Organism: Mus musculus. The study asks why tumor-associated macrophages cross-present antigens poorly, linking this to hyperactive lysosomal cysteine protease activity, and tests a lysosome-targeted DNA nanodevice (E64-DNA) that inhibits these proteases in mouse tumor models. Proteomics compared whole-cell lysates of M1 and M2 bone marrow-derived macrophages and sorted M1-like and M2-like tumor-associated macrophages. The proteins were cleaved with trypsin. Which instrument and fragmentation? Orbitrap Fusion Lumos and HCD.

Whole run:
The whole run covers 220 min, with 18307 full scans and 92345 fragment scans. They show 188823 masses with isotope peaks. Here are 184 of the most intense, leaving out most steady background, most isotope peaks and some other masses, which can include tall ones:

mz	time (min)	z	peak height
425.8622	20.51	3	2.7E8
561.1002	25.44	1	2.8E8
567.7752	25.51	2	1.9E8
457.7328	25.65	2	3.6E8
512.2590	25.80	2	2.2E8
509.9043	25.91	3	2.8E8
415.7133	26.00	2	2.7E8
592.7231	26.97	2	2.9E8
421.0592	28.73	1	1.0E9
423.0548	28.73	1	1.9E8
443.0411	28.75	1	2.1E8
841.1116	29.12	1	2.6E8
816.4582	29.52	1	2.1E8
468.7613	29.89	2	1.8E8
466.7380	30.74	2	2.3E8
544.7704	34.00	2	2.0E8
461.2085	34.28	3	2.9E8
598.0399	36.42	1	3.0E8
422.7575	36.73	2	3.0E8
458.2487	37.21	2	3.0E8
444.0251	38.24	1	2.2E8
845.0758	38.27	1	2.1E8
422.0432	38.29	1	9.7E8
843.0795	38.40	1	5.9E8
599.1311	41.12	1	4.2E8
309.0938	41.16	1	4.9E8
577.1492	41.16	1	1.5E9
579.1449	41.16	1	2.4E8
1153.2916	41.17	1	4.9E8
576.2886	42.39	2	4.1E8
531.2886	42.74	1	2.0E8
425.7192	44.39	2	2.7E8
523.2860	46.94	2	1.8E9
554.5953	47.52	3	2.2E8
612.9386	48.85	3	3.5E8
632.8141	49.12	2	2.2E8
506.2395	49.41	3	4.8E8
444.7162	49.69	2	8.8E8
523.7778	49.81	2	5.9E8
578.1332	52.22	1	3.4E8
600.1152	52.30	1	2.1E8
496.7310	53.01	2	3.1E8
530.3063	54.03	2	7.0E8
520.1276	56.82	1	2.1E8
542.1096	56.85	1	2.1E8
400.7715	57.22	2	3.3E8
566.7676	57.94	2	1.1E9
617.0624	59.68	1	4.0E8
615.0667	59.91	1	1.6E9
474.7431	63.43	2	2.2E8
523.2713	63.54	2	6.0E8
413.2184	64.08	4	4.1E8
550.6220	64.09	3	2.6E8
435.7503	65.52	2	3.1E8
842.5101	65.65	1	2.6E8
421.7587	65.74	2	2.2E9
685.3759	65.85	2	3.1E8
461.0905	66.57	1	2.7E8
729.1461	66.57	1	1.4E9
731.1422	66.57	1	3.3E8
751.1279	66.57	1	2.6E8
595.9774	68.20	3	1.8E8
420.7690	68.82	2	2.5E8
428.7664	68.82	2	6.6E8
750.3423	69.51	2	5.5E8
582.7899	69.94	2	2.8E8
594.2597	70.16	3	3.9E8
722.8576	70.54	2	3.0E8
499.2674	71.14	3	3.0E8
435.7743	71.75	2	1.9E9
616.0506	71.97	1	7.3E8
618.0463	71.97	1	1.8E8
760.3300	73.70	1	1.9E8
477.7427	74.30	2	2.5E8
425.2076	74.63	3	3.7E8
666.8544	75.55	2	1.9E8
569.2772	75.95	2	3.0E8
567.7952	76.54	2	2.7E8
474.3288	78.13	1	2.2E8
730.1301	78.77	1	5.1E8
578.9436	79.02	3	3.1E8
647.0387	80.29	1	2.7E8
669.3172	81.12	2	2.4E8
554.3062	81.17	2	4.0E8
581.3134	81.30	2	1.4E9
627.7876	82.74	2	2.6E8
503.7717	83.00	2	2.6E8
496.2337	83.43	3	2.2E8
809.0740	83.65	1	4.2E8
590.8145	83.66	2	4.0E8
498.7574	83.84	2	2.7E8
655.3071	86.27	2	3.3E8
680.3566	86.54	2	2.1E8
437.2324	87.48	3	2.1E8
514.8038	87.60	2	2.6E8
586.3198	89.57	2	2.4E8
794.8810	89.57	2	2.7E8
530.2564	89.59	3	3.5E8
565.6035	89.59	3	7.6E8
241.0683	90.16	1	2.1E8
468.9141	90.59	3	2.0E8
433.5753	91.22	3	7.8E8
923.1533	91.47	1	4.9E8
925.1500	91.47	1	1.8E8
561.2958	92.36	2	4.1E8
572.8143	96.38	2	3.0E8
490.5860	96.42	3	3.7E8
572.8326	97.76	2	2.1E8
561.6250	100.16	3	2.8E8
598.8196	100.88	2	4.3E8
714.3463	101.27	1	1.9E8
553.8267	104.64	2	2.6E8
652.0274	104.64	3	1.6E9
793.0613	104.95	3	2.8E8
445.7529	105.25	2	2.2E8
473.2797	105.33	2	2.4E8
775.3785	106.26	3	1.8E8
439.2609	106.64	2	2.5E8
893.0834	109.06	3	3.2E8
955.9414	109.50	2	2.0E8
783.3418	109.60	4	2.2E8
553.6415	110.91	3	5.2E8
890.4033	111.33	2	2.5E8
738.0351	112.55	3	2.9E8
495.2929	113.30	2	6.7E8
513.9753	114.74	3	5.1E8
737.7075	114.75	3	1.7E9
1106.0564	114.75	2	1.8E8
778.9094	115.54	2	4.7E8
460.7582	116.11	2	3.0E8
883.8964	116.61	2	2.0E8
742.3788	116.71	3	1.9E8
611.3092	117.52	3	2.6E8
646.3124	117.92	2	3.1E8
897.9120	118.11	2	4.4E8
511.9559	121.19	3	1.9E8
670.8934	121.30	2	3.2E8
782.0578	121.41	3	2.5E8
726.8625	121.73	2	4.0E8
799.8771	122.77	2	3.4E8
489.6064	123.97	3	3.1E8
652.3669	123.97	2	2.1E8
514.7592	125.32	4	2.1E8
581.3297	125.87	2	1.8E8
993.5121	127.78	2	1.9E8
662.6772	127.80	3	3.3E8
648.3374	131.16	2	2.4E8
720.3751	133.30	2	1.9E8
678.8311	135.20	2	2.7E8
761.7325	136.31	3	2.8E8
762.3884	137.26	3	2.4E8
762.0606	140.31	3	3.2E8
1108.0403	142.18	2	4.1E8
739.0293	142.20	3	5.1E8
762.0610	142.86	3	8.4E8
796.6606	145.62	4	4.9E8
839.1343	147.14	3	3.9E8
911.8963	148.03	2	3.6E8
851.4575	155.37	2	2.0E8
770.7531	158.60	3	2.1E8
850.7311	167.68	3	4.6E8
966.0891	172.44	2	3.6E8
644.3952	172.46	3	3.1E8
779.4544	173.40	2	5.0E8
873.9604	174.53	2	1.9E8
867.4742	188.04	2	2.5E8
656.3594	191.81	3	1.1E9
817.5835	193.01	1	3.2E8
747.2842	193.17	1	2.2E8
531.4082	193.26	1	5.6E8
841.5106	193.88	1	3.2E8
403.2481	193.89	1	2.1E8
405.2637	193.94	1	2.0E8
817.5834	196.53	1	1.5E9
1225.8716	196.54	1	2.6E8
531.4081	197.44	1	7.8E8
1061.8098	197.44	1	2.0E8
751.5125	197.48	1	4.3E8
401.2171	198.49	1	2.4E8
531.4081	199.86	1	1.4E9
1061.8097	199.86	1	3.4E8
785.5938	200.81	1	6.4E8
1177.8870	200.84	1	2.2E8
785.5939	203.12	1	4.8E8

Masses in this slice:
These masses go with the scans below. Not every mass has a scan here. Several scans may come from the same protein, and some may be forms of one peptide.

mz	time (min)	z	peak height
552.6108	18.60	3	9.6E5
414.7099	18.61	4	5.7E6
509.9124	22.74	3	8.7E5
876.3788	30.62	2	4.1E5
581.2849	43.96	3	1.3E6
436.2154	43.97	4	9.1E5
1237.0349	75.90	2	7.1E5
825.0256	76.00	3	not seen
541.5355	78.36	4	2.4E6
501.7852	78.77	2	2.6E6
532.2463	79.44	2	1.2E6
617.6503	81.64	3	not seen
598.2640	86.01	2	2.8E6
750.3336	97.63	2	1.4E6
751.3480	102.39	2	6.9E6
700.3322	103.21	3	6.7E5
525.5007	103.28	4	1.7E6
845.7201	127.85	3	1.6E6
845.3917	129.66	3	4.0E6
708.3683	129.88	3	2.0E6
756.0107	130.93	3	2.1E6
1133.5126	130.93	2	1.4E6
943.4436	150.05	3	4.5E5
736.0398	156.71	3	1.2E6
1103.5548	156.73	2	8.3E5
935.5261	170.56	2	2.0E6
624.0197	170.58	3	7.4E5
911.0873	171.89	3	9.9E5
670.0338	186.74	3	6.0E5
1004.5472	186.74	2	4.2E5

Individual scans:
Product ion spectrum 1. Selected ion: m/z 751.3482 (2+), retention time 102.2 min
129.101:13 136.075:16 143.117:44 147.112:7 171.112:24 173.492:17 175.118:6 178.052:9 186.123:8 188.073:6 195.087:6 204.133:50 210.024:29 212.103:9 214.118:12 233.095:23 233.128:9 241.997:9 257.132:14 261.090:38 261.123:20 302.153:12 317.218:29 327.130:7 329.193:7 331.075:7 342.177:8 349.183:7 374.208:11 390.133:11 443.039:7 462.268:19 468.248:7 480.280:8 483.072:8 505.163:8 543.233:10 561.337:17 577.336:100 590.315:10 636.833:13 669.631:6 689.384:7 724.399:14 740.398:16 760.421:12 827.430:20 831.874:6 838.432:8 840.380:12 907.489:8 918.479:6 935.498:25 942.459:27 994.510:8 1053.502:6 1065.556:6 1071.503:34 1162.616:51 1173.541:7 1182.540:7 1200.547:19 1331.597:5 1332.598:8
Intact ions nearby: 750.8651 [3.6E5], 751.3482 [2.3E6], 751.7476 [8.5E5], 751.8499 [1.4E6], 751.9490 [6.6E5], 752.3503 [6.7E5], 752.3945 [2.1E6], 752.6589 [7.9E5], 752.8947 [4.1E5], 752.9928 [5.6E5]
Peaks accounted for: 129.101 is y1-18; 136.075 is immonium Y; 143.117 is a2; 147.112 is y1; 171.112 is b2; 186.123 is y2-18; 204.133 is y2; 233.095 is internal ME-28; 233.128 is internal YP-28; 261.090 is internal ME; 261.123 is internal YP; 302.153 is b3; 317.218 is y3; 374.208 is internal PYI; 390.133 is internal MEE; 462.268 is y4-18; 480.280 is y4; 505.163 is internal MEED; 577.336 is y5; 740.398 is y6; 827.430 is y7; 942.459 is y8; 1053.502 is y9-18; 1071.503 is y9; 1182.540 is y10-18; 1200.547 is y10; 1331.597 is y11; 1332.598 is y11 M+1
Proposed sequence: GIMEEDSYPYIGK, probability 99%
Protein: Pro-cathepsin H (Ctsh, P49935)

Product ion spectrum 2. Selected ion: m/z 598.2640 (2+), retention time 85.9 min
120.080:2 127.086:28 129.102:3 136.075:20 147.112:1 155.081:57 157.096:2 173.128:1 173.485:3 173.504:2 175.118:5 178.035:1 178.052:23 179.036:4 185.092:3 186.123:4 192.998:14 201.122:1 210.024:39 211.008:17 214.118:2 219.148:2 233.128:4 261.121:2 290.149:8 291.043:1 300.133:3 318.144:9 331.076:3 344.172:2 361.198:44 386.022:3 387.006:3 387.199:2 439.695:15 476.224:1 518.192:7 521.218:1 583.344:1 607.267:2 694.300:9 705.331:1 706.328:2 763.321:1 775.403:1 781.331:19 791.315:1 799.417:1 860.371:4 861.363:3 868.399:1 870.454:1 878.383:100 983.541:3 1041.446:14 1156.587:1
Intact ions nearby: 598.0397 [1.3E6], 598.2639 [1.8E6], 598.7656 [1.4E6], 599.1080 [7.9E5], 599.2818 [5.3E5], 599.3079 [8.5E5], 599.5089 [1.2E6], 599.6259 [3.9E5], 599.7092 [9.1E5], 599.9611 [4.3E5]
Peaks accounted for: 127.086 is a2; 136.075 is immonium Y; 155.081 is b2; 157.096 is internal PS-28; 175.118 is y1; 185.092 is internal PS; 233.128 is internal PY-28; 261.121 is internal PY; 290.149 is a3; 300.133 is b3-18; 318.144 is b3; 344.172 is y2-17; 361.198 is y2; 439.695 is y7^2+; 476.224 is y3; 518.192 is internal PSSMD; 521.218 is y8^2+; 607.267 is y4; 694.300 is y5; 763.321 is y6-18; 781.331 is y6; 860.371 is y7-18; 861.363 is y7-17; 878.383 is y7; 1041.446 is y8
Proposed sequence: GPYPSSMDWR, probability 99%
Protein: Pro-cathepsin H (Ctsh, P49935)

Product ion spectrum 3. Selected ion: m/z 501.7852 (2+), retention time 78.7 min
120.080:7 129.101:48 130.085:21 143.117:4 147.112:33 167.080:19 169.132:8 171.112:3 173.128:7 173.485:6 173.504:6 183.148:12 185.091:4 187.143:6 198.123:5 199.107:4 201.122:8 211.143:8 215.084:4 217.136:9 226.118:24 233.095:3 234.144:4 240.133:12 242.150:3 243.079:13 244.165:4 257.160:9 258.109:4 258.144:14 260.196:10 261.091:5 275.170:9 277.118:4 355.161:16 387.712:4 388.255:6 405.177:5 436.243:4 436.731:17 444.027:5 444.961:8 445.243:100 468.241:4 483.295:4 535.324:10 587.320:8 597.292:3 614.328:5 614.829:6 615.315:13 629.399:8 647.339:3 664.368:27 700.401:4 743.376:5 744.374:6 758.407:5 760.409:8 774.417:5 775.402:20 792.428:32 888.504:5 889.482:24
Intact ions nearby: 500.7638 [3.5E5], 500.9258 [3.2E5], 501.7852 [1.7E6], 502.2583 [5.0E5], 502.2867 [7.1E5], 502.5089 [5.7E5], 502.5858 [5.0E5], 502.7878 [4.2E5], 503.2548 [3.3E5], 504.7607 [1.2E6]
Peaks accounted for: 120.080 is immonium F; 129.101 is y1-18; 130.085 is y1-17; 147.112 is y1; 183.148 is a2; 198.123 is internal PQ-28; 211.143 is b2; 226.118 is internal PQ; 242.150 is internal LQ; 257.160 is y2-18; 258.109 is internal QE; 258.144 is y2-17; 275.170 is y2; 277.118 is internal EF; 355.161 is internal PQE; 387.712 is y6-18^2+; 388.255 is y3; 405.177 is internal QEF; 436.243 is y7-18^2+; 436.731 is y7-17^2+; 445.243 is y7^2+; 468.241 is b4; 535.324 is y4; 587.320 is a5; 597.292 is b5-18; 615.315 is b5; 647.339 is y5-17; 664.368 is y5; 743.376 is internal PQEFLQ; 774.417 is y6-18; 775.402 is y6-17; 792.428 is y6; 889.482 is y7
Proposed sequence: LPQEFLQK, probability 99%
Protein: Cyclin-dependent kinase 18 (Cdk18, Q04899)

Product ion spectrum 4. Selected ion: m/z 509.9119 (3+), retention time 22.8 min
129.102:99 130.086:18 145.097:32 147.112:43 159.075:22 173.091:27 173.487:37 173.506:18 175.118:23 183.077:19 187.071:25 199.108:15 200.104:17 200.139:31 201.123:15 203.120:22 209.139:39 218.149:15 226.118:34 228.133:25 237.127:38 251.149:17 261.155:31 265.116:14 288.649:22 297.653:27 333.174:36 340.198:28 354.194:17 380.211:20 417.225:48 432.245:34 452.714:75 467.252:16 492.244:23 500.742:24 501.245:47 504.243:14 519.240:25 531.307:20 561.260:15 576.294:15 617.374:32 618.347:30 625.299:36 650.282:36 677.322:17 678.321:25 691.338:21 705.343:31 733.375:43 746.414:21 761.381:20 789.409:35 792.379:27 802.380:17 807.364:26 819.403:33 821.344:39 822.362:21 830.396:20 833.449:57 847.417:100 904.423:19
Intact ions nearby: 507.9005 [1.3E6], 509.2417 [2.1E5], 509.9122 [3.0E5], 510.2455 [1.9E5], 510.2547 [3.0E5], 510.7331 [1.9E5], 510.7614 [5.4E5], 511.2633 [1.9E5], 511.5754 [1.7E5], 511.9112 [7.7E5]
Peaks accounted for: 129.102 is y1-18; 130.086 is y1-17; 147.112 is y1; 209.139 is a2; 261.155 is y2; 288.649 is b5-18^2+; 297.653 is b5^2+; 354.194 is b6^2+; 519.240 is y4; 561.260 is b10-17^2+; 576.294 is b5-18; 650.282 is y5; 821.344 is y7
Proposed sequence: HVNKDLGNMEENK, probability 99%
Protein: CD166 antigen (Alcam, Q61490)

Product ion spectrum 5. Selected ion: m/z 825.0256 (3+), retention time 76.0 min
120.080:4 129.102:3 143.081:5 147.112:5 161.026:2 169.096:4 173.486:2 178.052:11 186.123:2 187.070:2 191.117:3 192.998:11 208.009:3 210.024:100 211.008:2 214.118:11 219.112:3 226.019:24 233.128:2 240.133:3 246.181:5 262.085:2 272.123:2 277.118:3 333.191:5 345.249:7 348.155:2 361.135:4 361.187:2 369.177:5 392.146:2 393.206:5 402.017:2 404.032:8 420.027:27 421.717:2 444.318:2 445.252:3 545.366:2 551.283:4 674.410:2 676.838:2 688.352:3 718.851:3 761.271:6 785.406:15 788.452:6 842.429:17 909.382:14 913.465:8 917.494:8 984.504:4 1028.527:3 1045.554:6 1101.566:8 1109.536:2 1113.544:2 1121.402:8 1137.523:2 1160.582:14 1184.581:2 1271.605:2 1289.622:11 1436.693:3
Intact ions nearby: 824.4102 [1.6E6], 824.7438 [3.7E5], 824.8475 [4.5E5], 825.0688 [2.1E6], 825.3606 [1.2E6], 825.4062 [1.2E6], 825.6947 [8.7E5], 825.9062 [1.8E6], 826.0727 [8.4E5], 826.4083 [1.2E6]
Peaks accounted for: 361.135 is b4; 393.206 is y7^2+; 421.717 is y8^2+; 445.252 is y4; 676.838 is y14^2+; 688.352 is y6; 785.406 is y7; 842.429 is y8; 913.465 is y9; 984.504 is y10; 1113.544 is y11; 1121.402 is b11; 1184.581 is y12
Proposed sequence: SSGEPGC[+57.0215]SC[+57.0215]AQPAAEAAGPGWAQAR, probability 90%
Protein: Extracellular serine/threonine protein kinase FAM20C (Fam20c, Q5MJS3)
Probable second peptide in the scan: AAAFEDQENETVVVK, charge 2, m/z 825.40; its peaks: 143.081 is b2; 147.112 is y1; 214.118 is b3; 246.181 is y2; 345.249 is y3; 361.187 is b4; 444.318 is y4; 545.366 is y5; 674.410 is y6; 788.452 is y7; 917.494 is y8; 1045.554 is y9; 1160.582 is y10; 1289.622 is y11; 1436.693 is y12

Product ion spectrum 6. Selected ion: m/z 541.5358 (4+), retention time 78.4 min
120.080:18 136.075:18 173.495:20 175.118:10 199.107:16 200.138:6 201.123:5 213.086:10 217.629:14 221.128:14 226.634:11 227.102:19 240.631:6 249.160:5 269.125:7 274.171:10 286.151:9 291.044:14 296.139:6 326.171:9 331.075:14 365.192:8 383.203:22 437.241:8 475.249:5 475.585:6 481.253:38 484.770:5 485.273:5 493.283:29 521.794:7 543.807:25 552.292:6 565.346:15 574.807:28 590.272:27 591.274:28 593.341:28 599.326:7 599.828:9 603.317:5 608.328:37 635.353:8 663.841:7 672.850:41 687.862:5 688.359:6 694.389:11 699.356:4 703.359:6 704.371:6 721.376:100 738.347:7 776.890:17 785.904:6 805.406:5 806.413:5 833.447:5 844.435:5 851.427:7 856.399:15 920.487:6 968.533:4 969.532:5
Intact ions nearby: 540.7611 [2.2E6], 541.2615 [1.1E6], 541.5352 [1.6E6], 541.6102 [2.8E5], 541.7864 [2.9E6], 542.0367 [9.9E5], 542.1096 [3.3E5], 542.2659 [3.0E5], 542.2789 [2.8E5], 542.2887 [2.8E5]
Peaks accounted for: 136.075 is immonium Y; 175.118 is y1; 199.107 is internal TP; 201.123 is internal SL; 227.102 is internal EP; 240.631 is b4^2+; 269.125 is b2-17; 286.151 is b2; 365.192 is b3-18; 383.203 is b3; 437.241 is internal PPIE; 481.253 is y12^3+; 484.770 is y8-17^2+; 485.273 is y8-17^2+ M+1; 493.283 is y8^2+; 543.807 is y9^2+; 565.346 is a5; 593.341 is b5; 599.326 is y10-18^2+; 599.828 is y10-18^2+ M+1; 608.328 is y10^2+; 635.353 is y5; 663.841 is y11-18^2+; 672.850 is y11^2+; 704.371 is b6-18; 721.376 is y12^2+; 776.890 is y13-18^2+; 785.904 is y13^2+; 968.533 is y8-17; 969.532 is y8-17 M+1
Proposed sequence: ERPPIEPEETPPRPSLYR, probability 99%
Protein: Acylglycerol kinase, mitochondrial (Agk, Q9ESW4)

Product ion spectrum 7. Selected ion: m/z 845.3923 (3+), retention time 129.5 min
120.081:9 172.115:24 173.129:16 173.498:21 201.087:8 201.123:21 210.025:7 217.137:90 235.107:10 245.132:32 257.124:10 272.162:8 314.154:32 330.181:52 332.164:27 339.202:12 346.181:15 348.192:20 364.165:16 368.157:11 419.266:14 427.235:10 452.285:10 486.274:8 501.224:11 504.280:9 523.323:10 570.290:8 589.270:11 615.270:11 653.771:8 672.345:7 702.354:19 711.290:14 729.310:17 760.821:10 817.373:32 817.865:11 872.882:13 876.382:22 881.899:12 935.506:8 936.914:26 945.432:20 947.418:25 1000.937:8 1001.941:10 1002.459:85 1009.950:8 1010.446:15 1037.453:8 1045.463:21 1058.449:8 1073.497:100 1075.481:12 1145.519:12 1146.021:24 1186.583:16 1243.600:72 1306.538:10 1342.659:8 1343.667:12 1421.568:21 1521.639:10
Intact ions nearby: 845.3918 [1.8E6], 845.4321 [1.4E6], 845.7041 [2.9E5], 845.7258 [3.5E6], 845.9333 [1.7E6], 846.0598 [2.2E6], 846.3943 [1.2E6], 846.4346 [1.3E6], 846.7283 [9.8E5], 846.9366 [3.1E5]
Peaks accounted for: 120.081 is immonium F; 173.129 is internal LS-28; 201.087 is internal AE; 201.123 is internal LS; 217.137 is a2; 245.132 is b2; 257.124 is internal QQ; 272.162 is internal SLA; 314.154 is b3-18; 332.164 is b3; 364.165 is y3; 427.235 is b4-18; 501.224 is y4; 615.270 is y5; 653.771 is y11^2+; 711.290 is y12^2+; 729.310 is y6; 760.821 is y13^2+; 817.373 is y14^2+; 872.882 is y15-17^2+; 876.382 is y7; 936.914 is y16-17^2+; 945.432 is y16^2+; 947.418 is y8; 1000.937 is y17-18^2+; 1009.950 is y17^2+; 1010.446 is y17^2+ M+1; 1045.463 is y18^2+; 1058.449 is y9-17; 1075.481 is y9; 1145.519 is y20^2+; 1146.021 is y20^2+ M+1; 1306.538 is y11; 1421.568 is y12
Proposed sequence: MLSLAEQQLVDC[+57.0215]AQAFNNHGC[+57.0215]K, probability 99%
Protein: Pro-cathepsin H (Ctsh, P49935)
Probable second peptide in the scan: FSLVGIAGQDLNEGNR, charge 2, m/z 845.43; its peaks: 235.107 is b2; 346.181 is y3; 348.192 is b3; 504.280 is b5; 589.270 is y5; 702.354 is y6; 1002.459 is y9; 1073.497 is y10; 1186.583 is y11; 1243.600 is y12

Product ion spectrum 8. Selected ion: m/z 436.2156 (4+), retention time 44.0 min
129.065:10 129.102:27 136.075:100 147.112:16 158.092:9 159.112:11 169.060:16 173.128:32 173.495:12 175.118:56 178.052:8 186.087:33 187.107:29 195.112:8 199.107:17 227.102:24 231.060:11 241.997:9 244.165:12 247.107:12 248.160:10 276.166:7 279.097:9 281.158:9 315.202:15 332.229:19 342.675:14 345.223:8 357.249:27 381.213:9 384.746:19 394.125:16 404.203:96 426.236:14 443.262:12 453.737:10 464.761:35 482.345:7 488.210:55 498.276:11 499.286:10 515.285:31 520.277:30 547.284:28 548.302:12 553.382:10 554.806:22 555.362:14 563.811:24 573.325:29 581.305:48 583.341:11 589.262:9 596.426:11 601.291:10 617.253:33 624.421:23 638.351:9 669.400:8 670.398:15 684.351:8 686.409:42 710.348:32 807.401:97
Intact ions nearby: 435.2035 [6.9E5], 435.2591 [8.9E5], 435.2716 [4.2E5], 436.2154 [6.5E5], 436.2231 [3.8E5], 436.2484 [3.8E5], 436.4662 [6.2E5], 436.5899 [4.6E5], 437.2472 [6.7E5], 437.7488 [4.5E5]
Peaks accounted for: 136.075 is immonium Y; 158.092 is y1-17; 175.118 is y1; 199.107 is b2-17; 315.202 is b3; 394.125 is internal YDD; 404.203 is y6^2+; 426.236 is b4-17; 443.262 is b4; 453.737 is y7^2+; 581.305 is y4; 710.348 is y5; 807.401 is y6
Proposed sequence: KSVQYDDVPEYKDR, probability 99%
Protein: CD166 antigen (Alcam, Q61490)

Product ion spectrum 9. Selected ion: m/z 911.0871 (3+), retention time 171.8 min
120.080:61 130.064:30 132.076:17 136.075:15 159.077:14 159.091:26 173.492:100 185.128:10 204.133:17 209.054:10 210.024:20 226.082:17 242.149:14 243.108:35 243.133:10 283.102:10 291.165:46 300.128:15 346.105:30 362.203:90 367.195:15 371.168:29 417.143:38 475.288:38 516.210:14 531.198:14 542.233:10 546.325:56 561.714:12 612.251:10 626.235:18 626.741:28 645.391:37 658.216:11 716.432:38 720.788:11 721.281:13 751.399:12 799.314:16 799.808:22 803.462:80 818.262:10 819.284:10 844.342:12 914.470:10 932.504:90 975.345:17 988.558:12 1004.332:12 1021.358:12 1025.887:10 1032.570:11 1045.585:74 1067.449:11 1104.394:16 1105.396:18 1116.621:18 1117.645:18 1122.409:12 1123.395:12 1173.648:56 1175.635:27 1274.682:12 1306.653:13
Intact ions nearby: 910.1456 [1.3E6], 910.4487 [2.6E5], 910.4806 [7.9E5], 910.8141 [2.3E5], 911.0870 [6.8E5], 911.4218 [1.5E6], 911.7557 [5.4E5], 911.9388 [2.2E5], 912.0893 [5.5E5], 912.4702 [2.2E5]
Peaks accounted for: 120.080 is immonium F; 159.077 is internal TG; 159.091 is immonium W; 185.128 is internal AL; 204.133 is y2; 226.082 is b2-17; 242.149 is internal GAL; 243.108 is b2; 243.133 is internal LE; 283.102 is b3-17; 291.165 is y3; 300.128 is b3; 362.203 is y4; 371.168 is b4; 475.288 is y5; 531.198 is b5; 546.325 is y6; 645.391 is y7; 658.216 is b7-17; 716.432 is y8; 803.462 is y9; 818.262 is b8-17; 932.504 is y10; 1004.332 is b9-17; 1021.358 is b9; 1045.585 is y11; 1104.394 is b10-18; 1105.396 is b10-17; 1116.621 is y12; 1122.409 is b10; 1173.648 is y13; 1274.682 is y14
Proposed sequence: NQGAC[+57.0215]GSC[+57.0215]WTFSTTGALESAVAIASGK, probability 99%
Protein: Pro-cathepsin H (Ctsh, P49935)

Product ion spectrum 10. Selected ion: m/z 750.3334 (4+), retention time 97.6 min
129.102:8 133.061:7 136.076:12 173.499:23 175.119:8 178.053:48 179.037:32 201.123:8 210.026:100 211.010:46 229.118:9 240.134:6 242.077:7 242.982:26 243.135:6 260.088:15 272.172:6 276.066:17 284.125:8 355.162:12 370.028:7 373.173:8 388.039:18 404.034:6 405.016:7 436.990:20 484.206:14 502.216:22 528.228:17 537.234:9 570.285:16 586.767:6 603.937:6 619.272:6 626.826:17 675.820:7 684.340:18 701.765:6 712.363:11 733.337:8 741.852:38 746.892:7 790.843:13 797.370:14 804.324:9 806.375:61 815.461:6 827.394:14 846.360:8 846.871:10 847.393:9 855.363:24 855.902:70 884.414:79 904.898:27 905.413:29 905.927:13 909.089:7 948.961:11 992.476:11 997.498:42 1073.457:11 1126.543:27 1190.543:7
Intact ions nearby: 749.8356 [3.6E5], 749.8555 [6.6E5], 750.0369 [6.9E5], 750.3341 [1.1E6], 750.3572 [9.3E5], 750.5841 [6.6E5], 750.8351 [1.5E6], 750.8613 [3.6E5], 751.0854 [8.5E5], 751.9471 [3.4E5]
Peaks accounted for: 175.119 is y1; 276.066 is b2; 355.162 is internal EKD-18; 373.173 is internal EKD; 537.234 is b10-18^2+; 570.285 is y10-98^2+; 586.767 is b11-18^2+; 619.272 is y10^2+; 626.826 is y11-98^2+; 675.820 is y11^2+; 684.340 is y12-98^2+; 741.852 is y13-98^2+; 790.843 is y13^2+; 804.324 is b7; 806.375 is y14-98^2+; 846.360 is y14-18^2+; 855.363 is y14^2+; 904.898 is y15^2+; 948.961 is y17-98^2+; 992.476 is y18-98^2+; 1073.457 is b10-18; 1190.543 is b11
Proposed sequence: DC[+57.0215]VEKDGLSSVVEDDLATEHRAS[+79.9663]TER, probability 50%; DC[+57.0215]VEKDGLSSVVEDDLAT[+79.9663]EHRASTER, probability 25%; DC[+57.0215]VEKDGLSSVVEDDLATEHRAST[+79.9663]ER, probability 15%
The fragments leave the site open.
Protein: Extracellular serine/threonine protein kinase FAM20C (Fam20c, Q5MJS3)

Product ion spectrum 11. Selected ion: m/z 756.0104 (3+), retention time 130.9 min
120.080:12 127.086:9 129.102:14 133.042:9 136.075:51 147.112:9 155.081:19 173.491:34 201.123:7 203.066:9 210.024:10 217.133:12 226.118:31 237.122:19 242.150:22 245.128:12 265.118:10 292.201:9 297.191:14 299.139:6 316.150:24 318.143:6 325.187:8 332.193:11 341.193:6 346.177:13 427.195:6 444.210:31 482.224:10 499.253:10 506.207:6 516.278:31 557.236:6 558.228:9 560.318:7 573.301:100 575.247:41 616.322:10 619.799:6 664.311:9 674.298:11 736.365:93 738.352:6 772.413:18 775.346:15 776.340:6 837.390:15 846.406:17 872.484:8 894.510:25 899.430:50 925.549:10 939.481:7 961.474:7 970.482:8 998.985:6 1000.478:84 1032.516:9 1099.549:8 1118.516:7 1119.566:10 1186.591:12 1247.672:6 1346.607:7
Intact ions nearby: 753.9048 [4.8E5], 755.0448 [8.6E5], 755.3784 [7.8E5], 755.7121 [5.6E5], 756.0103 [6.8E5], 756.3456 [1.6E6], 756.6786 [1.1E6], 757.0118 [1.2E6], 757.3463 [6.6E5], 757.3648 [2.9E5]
Peaks accounted for: 120.080 is immonium F; 129.102 is y1-18; 133.042 is immonium C(cam); 136.075 is immonium Y; 147.112 is y1; 201.123 is internal VT; 203.066 is b2; 217.133 is internal PF-28; 237.122 is internal TY-28; 242.150 is internal IQ; 245.128 is internal PF; 265.118 is internal TY; 316.150 is b3; 318.143 is internal YGP; 332.193 is y3; 346.177 is internal PFT; 444.210 is b4; 499.253 is y5-17; 506.207 is internal PFTC[+57.0215]; 516.278 is y5; 557.236 is b5-18; 558.228 is b5-17; 573.301 is y6; 575.247 is b5; 736.365 is y7; 837.390 is y15-18^2+; 899.430 is y8; 1000.478 is y9; 1099.549 is y10; 1186.591 is y11; 1346.607 is y12
Proposed sequence: SDIQMPFTC[+57.0215]SVTYYGPSGQK, probability 99%
Protein: CD166 antigen (Alcam, Q61490)
Probable second peptide in the scan: GPAVGIDLGTTYSC[+57.0215]VGVFQHGK, charge 3, m/z 755.04; its peaks: 155.081 is b2; 226.118 is b3; 325.187 is b4; 341.193 is y3; 616.322 is y5; 772.413 is y7

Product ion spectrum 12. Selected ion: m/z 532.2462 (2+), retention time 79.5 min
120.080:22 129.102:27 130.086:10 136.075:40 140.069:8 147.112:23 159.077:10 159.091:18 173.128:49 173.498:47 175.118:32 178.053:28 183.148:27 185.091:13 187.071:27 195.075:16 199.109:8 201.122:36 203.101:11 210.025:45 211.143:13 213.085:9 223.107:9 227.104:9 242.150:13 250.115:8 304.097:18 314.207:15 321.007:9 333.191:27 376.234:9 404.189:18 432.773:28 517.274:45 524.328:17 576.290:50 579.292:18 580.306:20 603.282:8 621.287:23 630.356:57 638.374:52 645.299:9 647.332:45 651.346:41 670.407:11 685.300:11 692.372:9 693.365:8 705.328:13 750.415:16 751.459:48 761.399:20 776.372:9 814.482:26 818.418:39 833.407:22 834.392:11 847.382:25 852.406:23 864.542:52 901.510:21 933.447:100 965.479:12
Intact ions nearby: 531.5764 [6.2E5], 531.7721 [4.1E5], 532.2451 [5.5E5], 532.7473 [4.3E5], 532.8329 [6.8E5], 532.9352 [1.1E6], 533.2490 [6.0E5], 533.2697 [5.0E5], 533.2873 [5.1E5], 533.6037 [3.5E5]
Peaks accounted for: 129.102 is y1-18; 130.086 is y1-17; 147.112 is y1; 159.091 is immonium W; 203.101 is a2; 213.085 is b2-18; 333.191 is y2; 576.290 is y4; 647.332 is y5; 776.372 is y6
Proposed sequence: ETGEAGWWK, probability 90%
Protein: CD2-associated protein (Cd2ap, Q9JLQ0)
Probable second peptide in the scan: KFSEEPEVAANFTK, charge 3, m/z 532.94; its peaks: 580.306 is y5; 621.287 is b5; 651.346 is y6; 750.415 is y7; 847.382 is b7

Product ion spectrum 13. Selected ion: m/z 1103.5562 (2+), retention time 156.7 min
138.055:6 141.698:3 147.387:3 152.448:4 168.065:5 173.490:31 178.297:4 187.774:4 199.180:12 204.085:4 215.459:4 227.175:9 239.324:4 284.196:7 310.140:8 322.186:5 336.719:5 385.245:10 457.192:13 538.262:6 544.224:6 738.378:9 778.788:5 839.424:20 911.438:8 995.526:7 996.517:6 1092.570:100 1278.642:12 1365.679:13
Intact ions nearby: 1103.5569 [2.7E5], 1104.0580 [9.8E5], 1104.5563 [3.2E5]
Peaks accounted for: 199.180 is a2; 227.175 is b2; 284.196 is b3; 322.186 is y2; 385.245 is b4; 457.192 is internal PTEE; 538.262 is y4; 544.224 is internal PTEES; 738.378 is y6; 839.424 is y7; 911.438 is y16^2+; 995.526 is y9; 1092.570 is y10; 1278.642 is y11; 1365.679 is y12
Proposed sequence: LLGTPTEESWPGVTSISEFR, probability 99%
Protein: Cyclin-dependent kinase 18 (Cdk18, Q04899)

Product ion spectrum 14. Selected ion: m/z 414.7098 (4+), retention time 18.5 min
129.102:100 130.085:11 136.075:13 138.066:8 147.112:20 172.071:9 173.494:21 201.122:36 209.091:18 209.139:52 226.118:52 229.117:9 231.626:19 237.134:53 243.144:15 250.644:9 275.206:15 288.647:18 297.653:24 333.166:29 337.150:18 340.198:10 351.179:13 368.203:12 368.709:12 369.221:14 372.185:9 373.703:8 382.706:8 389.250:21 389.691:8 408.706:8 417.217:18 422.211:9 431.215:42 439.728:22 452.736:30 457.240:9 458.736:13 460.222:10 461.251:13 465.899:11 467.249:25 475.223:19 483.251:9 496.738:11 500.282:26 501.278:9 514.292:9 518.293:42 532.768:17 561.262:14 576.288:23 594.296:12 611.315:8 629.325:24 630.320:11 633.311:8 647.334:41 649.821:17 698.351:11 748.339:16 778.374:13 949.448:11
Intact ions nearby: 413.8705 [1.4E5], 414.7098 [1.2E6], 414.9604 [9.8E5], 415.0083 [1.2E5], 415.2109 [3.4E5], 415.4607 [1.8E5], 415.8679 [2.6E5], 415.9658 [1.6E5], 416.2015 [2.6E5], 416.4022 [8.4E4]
Compared with scan 4, the neutral mass is about 128.10 Da heavier. The peaks in common include that scan's b5^2+ and y1. Shifted by that mass: that scan's y2 to 389.250 (y3 here), y4 to 647.334 (y5 here), y5 to 778.374 (y6 here), y7 to 949.448 (y8 here).
Peaks accounted for: 129.102 is y1-18; 130.085 is y1-17; 147.112 is y1; 172.071 is internal GN; 201.122 is internal DL-28; 209.139 is a2; 229.117 is internal DL; 231.626 is b4-17^2+; 237.134 is b2; 243.144 is internal NK; 250.644 is y4-18^2+; 275.206 is y2; 288.647 is b5-18^2+; 297.653 is b5^2+; 333.166 is b3-18; 351.179 is b3; 372.185 is internal ENK; 373.703 is b7-18^2+; 382.706 is b7^2+; 389.250 is y3; 389.691 is y6^2+; 431.215 is b8-17^2+; 439.728 is b8^2+; 457.240 is internal VNKD; 475.223 is y8^2+; 496.738 is b9-17^2+; 500.282 is y4-18; 518.293 is y4; 561.262 is b10-17^2+; 576.288 is b5-18; 594.296 is b5; 629.325 is y5-18; 647.334 is y5; 778.374 is y6; 949.448 is y8
Proposed sequence: HVNKDLGNMEENKK, probability 99%
Protein: CD166 antigen (Alcam, Q61490)

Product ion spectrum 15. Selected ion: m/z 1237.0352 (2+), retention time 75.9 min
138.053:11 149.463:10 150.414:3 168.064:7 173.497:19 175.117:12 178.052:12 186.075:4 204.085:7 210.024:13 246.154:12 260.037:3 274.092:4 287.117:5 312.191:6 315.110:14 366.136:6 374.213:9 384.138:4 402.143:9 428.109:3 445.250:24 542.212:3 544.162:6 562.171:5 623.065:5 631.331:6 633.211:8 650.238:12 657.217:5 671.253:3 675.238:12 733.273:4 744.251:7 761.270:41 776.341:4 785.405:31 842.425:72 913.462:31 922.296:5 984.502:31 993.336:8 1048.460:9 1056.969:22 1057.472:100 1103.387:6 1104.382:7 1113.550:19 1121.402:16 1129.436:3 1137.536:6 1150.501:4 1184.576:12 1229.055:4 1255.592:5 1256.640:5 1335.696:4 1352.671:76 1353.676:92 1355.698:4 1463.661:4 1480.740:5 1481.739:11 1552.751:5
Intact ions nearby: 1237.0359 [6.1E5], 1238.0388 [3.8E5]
The same neutral mass as scan 5, in a different charge state and at about the same time. Shared peaks include that scan's b11, y4, y7, y8, y9, y10, y11 and y12.
Peaks accounted for: 175.117 is y1; 246.154 is y2; 315.110 is internal PGC[+57.0215]; 374.213 is y3; 402.143 is internal PGC[+57.0215]S; 445.250 is y4; 562.171 is internal PGC[+57.0215]SC[+57.0215]; 631.331 is y5; 633.211 is internal PGC[+57.0215]SC[+57.0215]A; 675.238 is b7; 744.251 is b8-18; 785.405 is y7; 842.425 is y8; 913.462 is y9; 922.296 is b9; 984.502 is y10; 993.336 is b10; 1048.460 is y21-17^2+; 1056.969 is y21^2+; 1103.387 is b11-18; 1104.382 is b11-17; 1113.550 is y11; 1121.402 is b11; 1184.576 is y12; 1352.671 is y14; 1353.676 is y14 M+1; 1480.740 is y15
Proposed sequence: SSGEPGC[+57.0215]SC[+57.0215]AQPAAEAAGPGWAQAR, probability 99%
Protein: Extracellular serine/threonine protein kinase FAM20C (Fam20c, Q5MJS3)

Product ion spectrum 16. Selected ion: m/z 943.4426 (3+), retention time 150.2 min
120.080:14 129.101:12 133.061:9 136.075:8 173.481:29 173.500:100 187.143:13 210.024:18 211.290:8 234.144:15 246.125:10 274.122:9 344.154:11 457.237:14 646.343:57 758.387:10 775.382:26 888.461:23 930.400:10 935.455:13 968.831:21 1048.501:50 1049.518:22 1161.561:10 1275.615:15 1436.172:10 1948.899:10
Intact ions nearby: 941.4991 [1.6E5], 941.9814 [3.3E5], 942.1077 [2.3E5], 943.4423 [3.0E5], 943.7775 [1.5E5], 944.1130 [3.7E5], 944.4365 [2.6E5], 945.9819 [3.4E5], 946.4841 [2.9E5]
Peaks accounted for: 120.080 is immonium F; 129.101 is y1-18; 234.144 is y2; 246.125 is internal IC[+57.0215]-28; 274.122 is internal IC[+57.0215]; 344.154 is b3; 457.237 is b4; 646.343 is y6; 775.382 is y7; 888.461 is y8; 1048.501 is y9; 1161.561 is y10; 1275.615 is y11
Proposed sequence: NTQLDLMSKEDFMNIC[+57.0215]IEPDTVSK, probability 90%
Protein: Acylglycerol kinase, mitochondrial (Agk, Q9ESW4)

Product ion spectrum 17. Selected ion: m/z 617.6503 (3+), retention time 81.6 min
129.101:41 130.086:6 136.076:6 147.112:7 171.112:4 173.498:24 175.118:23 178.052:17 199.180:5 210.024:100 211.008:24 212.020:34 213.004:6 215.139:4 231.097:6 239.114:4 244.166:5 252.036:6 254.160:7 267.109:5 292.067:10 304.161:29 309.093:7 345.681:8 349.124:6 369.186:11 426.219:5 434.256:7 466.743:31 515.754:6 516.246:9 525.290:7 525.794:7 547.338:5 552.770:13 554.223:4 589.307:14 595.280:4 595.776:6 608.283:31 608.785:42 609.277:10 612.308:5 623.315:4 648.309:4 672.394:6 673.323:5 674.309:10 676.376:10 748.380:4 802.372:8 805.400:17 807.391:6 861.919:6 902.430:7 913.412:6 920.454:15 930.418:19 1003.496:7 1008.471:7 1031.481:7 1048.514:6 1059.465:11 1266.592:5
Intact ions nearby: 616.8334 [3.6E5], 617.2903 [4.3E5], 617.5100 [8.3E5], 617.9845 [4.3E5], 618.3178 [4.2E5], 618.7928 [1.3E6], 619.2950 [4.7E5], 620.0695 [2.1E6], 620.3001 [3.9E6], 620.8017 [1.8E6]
Peaks accounted for: 175.118 is y1; 434.256 is y3; 515.754 is y8-18^2+; 516.246 is y8-17^2+; 547.338 is y4; 672.394 is b6; 676.376 is y5; 861.919 is y14^2+; 902.430 is y7-18; 920.454 is y7; 1031.481 is y8-17; 1048.514 is y8; 1266.592 is y10
Proposed sequence: KLTELSMQDEELMKR, probability 90%
Protein: Mitochondrial import inner membrane translocase subunit Tim10 (Timm10, P62073)

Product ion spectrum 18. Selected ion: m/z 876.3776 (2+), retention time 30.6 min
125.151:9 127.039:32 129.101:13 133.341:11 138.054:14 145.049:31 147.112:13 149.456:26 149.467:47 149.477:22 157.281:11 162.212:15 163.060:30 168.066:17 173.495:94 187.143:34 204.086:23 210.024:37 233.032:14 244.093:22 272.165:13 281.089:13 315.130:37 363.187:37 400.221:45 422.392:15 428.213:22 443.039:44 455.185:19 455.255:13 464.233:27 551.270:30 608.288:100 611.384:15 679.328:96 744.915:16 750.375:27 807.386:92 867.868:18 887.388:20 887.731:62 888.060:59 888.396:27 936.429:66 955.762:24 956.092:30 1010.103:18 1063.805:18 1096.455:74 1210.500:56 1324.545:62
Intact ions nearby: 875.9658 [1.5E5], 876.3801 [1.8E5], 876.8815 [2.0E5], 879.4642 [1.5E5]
Peaks accounted for: 129.101 is y1-18; 147.112 is y1; 244.093 is internal DAG; 315.130 is b4; 363.187 is y3; 400.221 is a5; 428.213 is b5; 464.233 is y4; 551.270 is y5; 608.288 is y6; 679.328 is y7; 807.386 is y9; 867.868 is p-17^2+; 936.429 is y10; 1096.455 is y11; 1210.500 is y12; 1324.545 is y13
Proposed sequence: ADAGLNNC[+57.0215]EGAAGSTSEK, probability 99%
Protein: AN1-type zinc finger protein 5 (Zfand5, O88878)

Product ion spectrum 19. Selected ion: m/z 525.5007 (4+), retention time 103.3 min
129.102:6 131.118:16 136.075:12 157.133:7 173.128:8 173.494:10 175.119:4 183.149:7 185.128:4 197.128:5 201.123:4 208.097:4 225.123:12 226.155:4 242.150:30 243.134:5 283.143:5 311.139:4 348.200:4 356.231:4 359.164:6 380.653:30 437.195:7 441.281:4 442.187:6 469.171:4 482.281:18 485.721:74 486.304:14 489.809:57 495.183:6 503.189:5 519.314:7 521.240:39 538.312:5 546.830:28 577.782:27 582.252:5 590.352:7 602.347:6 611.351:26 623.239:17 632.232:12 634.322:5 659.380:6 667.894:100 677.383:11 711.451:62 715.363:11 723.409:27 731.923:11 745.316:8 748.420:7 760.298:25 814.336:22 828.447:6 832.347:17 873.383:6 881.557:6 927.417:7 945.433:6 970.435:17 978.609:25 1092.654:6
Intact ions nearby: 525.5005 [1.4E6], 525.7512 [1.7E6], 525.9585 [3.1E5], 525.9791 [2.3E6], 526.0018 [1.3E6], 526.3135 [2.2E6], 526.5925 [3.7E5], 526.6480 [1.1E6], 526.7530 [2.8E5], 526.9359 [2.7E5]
Peaks accounted for: 136.075 is immonium Y; 175.119 is y1; 380.653 is y5^2+; 437.195 is y6^2+; 469.171 is internal SHDE; 485.721 is y7^2+; 495.183 is y3; 503.189 is b4; 521.240 is y8^2+; 577.782 is y9^2+; 623.239 is y4; 632.232 is b5; 634.322 is y10^2+; 745.316 is b6; 760.298 is y5; 814.336 is b7-18; 832.347 is b7; 873.383 is y6; 927.417 is b8-18; 945.433 is b8; 970.435 is y7
Proposed sequence: YSHDELSILAPLHQC[+57.0215]C[+57.0215]R, probability 99%
Protein: Extracellular serine/threonine protein kinase FAM20C (Fam20c, Q5MJS3)
Probable second peptide in the scan: LQLENPGLPKPLTR, charge 3, m/z 525.98; its peaks: 242.150 is b2; 486.304 is y4; 711.451 is y6; 881.557 is y8; 978.609 is y9; 1092.654 is y10

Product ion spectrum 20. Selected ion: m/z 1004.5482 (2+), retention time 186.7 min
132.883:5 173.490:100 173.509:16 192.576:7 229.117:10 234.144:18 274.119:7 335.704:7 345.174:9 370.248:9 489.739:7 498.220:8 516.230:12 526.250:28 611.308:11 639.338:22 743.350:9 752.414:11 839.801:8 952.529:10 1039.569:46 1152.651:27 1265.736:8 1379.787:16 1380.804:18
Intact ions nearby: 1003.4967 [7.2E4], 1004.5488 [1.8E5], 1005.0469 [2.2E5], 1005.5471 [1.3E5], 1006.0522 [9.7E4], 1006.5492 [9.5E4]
Peaks accounted for: 229.117 is b2; 234.144 is y2; 345.174 is y3-18; 498.220 is b5-18; 516.230 is b5; 526.250 is y4; 611.308 is b6-18; 639.338 is y5; 743.350 is b7; 752.414 is y6; 952.529 is y8; 1039.569 is y9; 1152.651 is y10; 1265.736 is y11; 1379.787 is y12
Proposed sequence: LDTEGINLLSSLLLYESK, probability 99%
Protein: Cyclin-dependent kinase 18 (Cdk18, Q04899)

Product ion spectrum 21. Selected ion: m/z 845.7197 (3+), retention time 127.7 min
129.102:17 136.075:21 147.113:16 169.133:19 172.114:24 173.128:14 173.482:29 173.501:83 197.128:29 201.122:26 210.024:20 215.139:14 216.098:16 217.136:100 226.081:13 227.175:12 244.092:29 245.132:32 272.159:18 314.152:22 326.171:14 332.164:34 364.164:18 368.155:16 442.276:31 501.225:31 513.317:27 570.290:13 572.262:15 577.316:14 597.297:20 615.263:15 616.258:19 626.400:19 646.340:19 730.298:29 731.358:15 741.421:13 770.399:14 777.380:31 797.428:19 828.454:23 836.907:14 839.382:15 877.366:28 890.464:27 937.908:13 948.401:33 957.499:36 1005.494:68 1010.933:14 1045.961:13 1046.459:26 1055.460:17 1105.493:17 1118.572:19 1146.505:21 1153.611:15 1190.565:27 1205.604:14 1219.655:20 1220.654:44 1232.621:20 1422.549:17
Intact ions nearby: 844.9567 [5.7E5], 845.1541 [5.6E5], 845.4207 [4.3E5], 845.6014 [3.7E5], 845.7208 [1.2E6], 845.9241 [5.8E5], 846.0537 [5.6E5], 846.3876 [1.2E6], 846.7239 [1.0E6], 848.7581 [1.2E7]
Compared with scan 7, this peptide measures about 0.98 Da heavier. The peaks in common include that scan's b2, b3, y3, y4 and y5. Shifted by that mass, divided by the ion's charge: scan 7's y6 to 730.298, y7 to 877.366, y8 to 948.401, y12 to 1422.549, y18^2+ to 1045.961.
Peaks accounted for: 129.102 is y1-18; 147.113 is y1; 217.136 is a2; 245.132 is b2; 272.159 is internal SLA; 314.152 is b3-18; 332.164 is b3; 364.164 is y3; 501.225 is y4; 615.263 is y5; 730.298 is y6; 877.366 is y7; 948.401 is y8; 1045.961 is y18^2+; 1046.459 is y18^2+ M+1; 1422.549 is y12
Proposed sequence: MLSLAEQQLVDC[+57.0215]AQAFN[+0.9840]NHGC[+57.0215]K, probability 60%; MLSLAEQQLVDC[+57.0215]AQAFNN[+0.9840]HGC[+57.0215]K, probability 35%
The fragments leave the site open.
Protein: Pro-cathepsin H (Ctsh, P49935)

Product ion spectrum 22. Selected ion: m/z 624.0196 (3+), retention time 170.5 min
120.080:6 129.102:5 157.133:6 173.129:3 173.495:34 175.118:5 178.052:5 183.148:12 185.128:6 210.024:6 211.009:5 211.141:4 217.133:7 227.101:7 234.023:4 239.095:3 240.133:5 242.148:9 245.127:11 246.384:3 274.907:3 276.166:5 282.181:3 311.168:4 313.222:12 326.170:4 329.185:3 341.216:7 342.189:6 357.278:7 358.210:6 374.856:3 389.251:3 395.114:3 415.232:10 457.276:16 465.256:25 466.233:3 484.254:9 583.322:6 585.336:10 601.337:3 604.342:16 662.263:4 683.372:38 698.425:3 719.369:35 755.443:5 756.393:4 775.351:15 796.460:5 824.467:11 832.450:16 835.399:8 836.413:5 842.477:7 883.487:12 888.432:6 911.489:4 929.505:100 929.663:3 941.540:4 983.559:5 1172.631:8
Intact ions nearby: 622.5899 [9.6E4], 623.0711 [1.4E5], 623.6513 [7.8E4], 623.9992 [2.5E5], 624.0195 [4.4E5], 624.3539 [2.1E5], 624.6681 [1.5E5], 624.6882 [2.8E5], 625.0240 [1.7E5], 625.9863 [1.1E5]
Peaks accounted for: 120.080 is immonium F; 157.133 is a2; 175.118 is y1; 185.128 is b2; 217.133 is internal PF-28; 242.148 is b3; 245.127 is internal PF; 276.166 is y2; 313.222 is a4; 326.170 is internal PLD; 341.216 is b4; 358.210 is internal PFL; 389.251 is y3; 415.232 is internal PFLG; 465.256 is y8^2+; 585.336 is b6; 601.337 is internal PFLGSV; 604.342 is y5; 698.425 is b7; 719.369 is y6; 755.443 is b8; 824.467 is b9-18; 832.450 is y7; 842.477 is b9; 911.489 is y8-18; 929.505 is y8; 941.540 is b10; 1172.631 is y11
Proposed sequence: LAGVPFLGSVPLDSQLTR, probability 99%
Protein: Cytosolic Fe-S cluster assembly factor NUBP2 (Nubp2, Q9R061)

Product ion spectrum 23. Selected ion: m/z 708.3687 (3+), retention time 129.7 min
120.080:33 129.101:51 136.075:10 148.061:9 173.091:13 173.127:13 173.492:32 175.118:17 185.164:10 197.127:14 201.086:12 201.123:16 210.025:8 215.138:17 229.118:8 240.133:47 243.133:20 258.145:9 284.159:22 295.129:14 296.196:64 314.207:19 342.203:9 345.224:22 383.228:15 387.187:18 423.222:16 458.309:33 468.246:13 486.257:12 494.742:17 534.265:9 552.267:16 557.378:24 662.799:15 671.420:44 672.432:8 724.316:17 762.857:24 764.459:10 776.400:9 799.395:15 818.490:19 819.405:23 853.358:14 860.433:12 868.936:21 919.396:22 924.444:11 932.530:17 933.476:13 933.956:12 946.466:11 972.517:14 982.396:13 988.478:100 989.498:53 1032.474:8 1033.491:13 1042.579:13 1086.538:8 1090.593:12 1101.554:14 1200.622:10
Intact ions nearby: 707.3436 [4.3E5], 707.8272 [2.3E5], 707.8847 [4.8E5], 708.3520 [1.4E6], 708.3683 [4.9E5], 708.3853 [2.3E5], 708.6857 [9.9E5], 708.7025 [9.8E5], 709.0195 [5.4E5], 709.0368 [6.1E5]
Peaks accounted for: 120.080 is immonium F; 173.091 is a2; 175.118 is y1; 201.086 is b2; 345.224 is y3; 458.309 is y4; 557.378 is y5; 671.420 is y6; 799.395 is b7; 818.490 is y7; 932.530 is y8; 946.466 is b8; 972.517 is y9-17; 1033.491 is b9; 1090.593 is y10
Proposed sequence: AENQKLDFSTGNFNVLAVR, probability 99%
Protein: Translocating chain-associated membrane protein 1 (Tram1, Q91V04)

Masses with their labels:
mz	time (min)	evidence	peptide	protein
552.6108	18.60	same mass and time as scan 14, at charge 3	HVNKDLGNMEENKK	Alcam
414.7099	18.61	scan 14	HVNKDLGNMEENKK	Alcam
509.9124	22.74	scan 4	HVNKDLGNMEENK	Alcam
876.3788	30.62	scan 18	ADAGLNNC[+57.0215]EGAAGSTSEK	Zfand5
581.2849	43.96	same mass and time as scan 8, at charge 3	KSVQYDDVPEYKDR	Alcam
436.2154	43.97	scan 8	KSVQYDDVPEYKDR	Alcam
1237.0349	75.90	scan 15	SSGEPGC[+57.0215]SC[+57.0215]AQPAAEAAGPGWAQAR	Fam20c
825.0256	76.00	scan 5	SSGEPGC[+57.0215]SC[+57.0215]AQPAAEAAGPGWAQAR	Fam20c
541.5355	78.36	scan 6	ERPPIEPEETPPRPSLYR	Agk
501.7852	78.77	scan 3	LPQEFLQK	Cdk18
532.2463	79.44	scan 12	ETGEAGWWK	Cd2ap
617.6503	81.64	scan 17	KLTELSMQDEELMKR	Timm10
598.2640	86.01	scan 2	GPYPSSMDWR	Ctsh
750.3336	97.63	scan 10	DC[+57.0215]VEKDGLSSVVEDDLATEHRAS[+79.9663]TER (site uncertain)	Fam20c
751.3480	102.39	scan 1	GIMEEDSYPYIGK	Ctsh
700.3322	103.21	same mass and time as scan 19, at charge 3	YSHDELSILAPLHQC[+57.0215]C[+57.0215]R	Fam20c
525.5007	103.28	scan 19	YSHDELSILAPLHQC[+57.0215]C[+57.0215]R	Fam20c
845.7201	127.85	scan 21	MLSLAEQQLVDC[+57.0215]AQAFN[+0.9840]NHGC[+57.0215]K (site uncertain)	Ctsh
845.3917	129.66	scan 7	MLSLAEQQLVDC[+57.0215]AQAFNNHGC[+57.0215]K	Ctsh
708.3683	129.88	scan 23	AENQKLDFSTGNFNVLAVR	Tram1
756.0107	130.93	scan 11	SDIQMPFTC[+57.0215]SVTYYGPSGQK	Alcam
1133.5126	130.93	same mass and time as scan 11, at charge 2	SDIQMPFTC[+57.0215]SVTYYGPSGQK	Alcam
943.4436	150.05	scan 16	NTQLDLMSKEDFMNIC[+57.0215]IEPDTVSK	Agk
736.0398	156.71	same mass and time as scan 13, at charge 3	LLGTPTEESWPGVTSISEFR	Cdk18
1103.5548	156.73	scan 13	LLGTPTEESWPGVTSISEFR	Cdk18
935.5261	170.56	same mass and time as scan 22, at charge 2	LAGVPFLGSVPLDSQLTR	Nubp2
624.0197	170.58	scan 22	LAGVPFLGSVPLDSQLTR	Nubp2
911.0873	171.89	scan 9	NQGAC[+57.0215]GSC[+57.0215]WTFSTTGALESAVAIASGK	Ctsh
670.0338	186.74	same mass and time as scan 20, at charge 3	LDTEGINLLSSLLLYESK	Cdk18
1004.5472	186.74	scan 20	LDTEGINLLSSLLLYESK	Cdk18

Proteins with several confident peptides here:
- Scans 1, 2, 7, 9 and 21: 4 peptides of Pro-cathepsin H (Ctsh, P49935). These scans cover residues 112-121, 132-180 and 196-208 of its 333 residues.
- Scans 3, 13 and 20: 3 peptides of Cyclin-dependent kinase 18 (Cdk18, Q04899). These scans cover residues 82-89, 333-352 and 371-388 of its 451 residues.
- Scans 4, 8, 11 and 14: 4 peptides of CD166 antigen (Alcam, Q61490). These scans cover residues 76-89, 212-231 and 560-573 of its 583 residues.
- Scans 5, 10, 15 and 19: 3 peptides of Extracellular serine/threonine protein kinase FAM20C (Fam20c, Q5MJS3). These scans cover residues 40-64, 481-497 and 554-579 of its 579 residues.
- Scans 6 and 16: 2 peptides of Acylglycerol kinase, mitochondrial (Agk, Q9ESW4). These scans cover residues 259-276 and 318-341 of its 421 residues.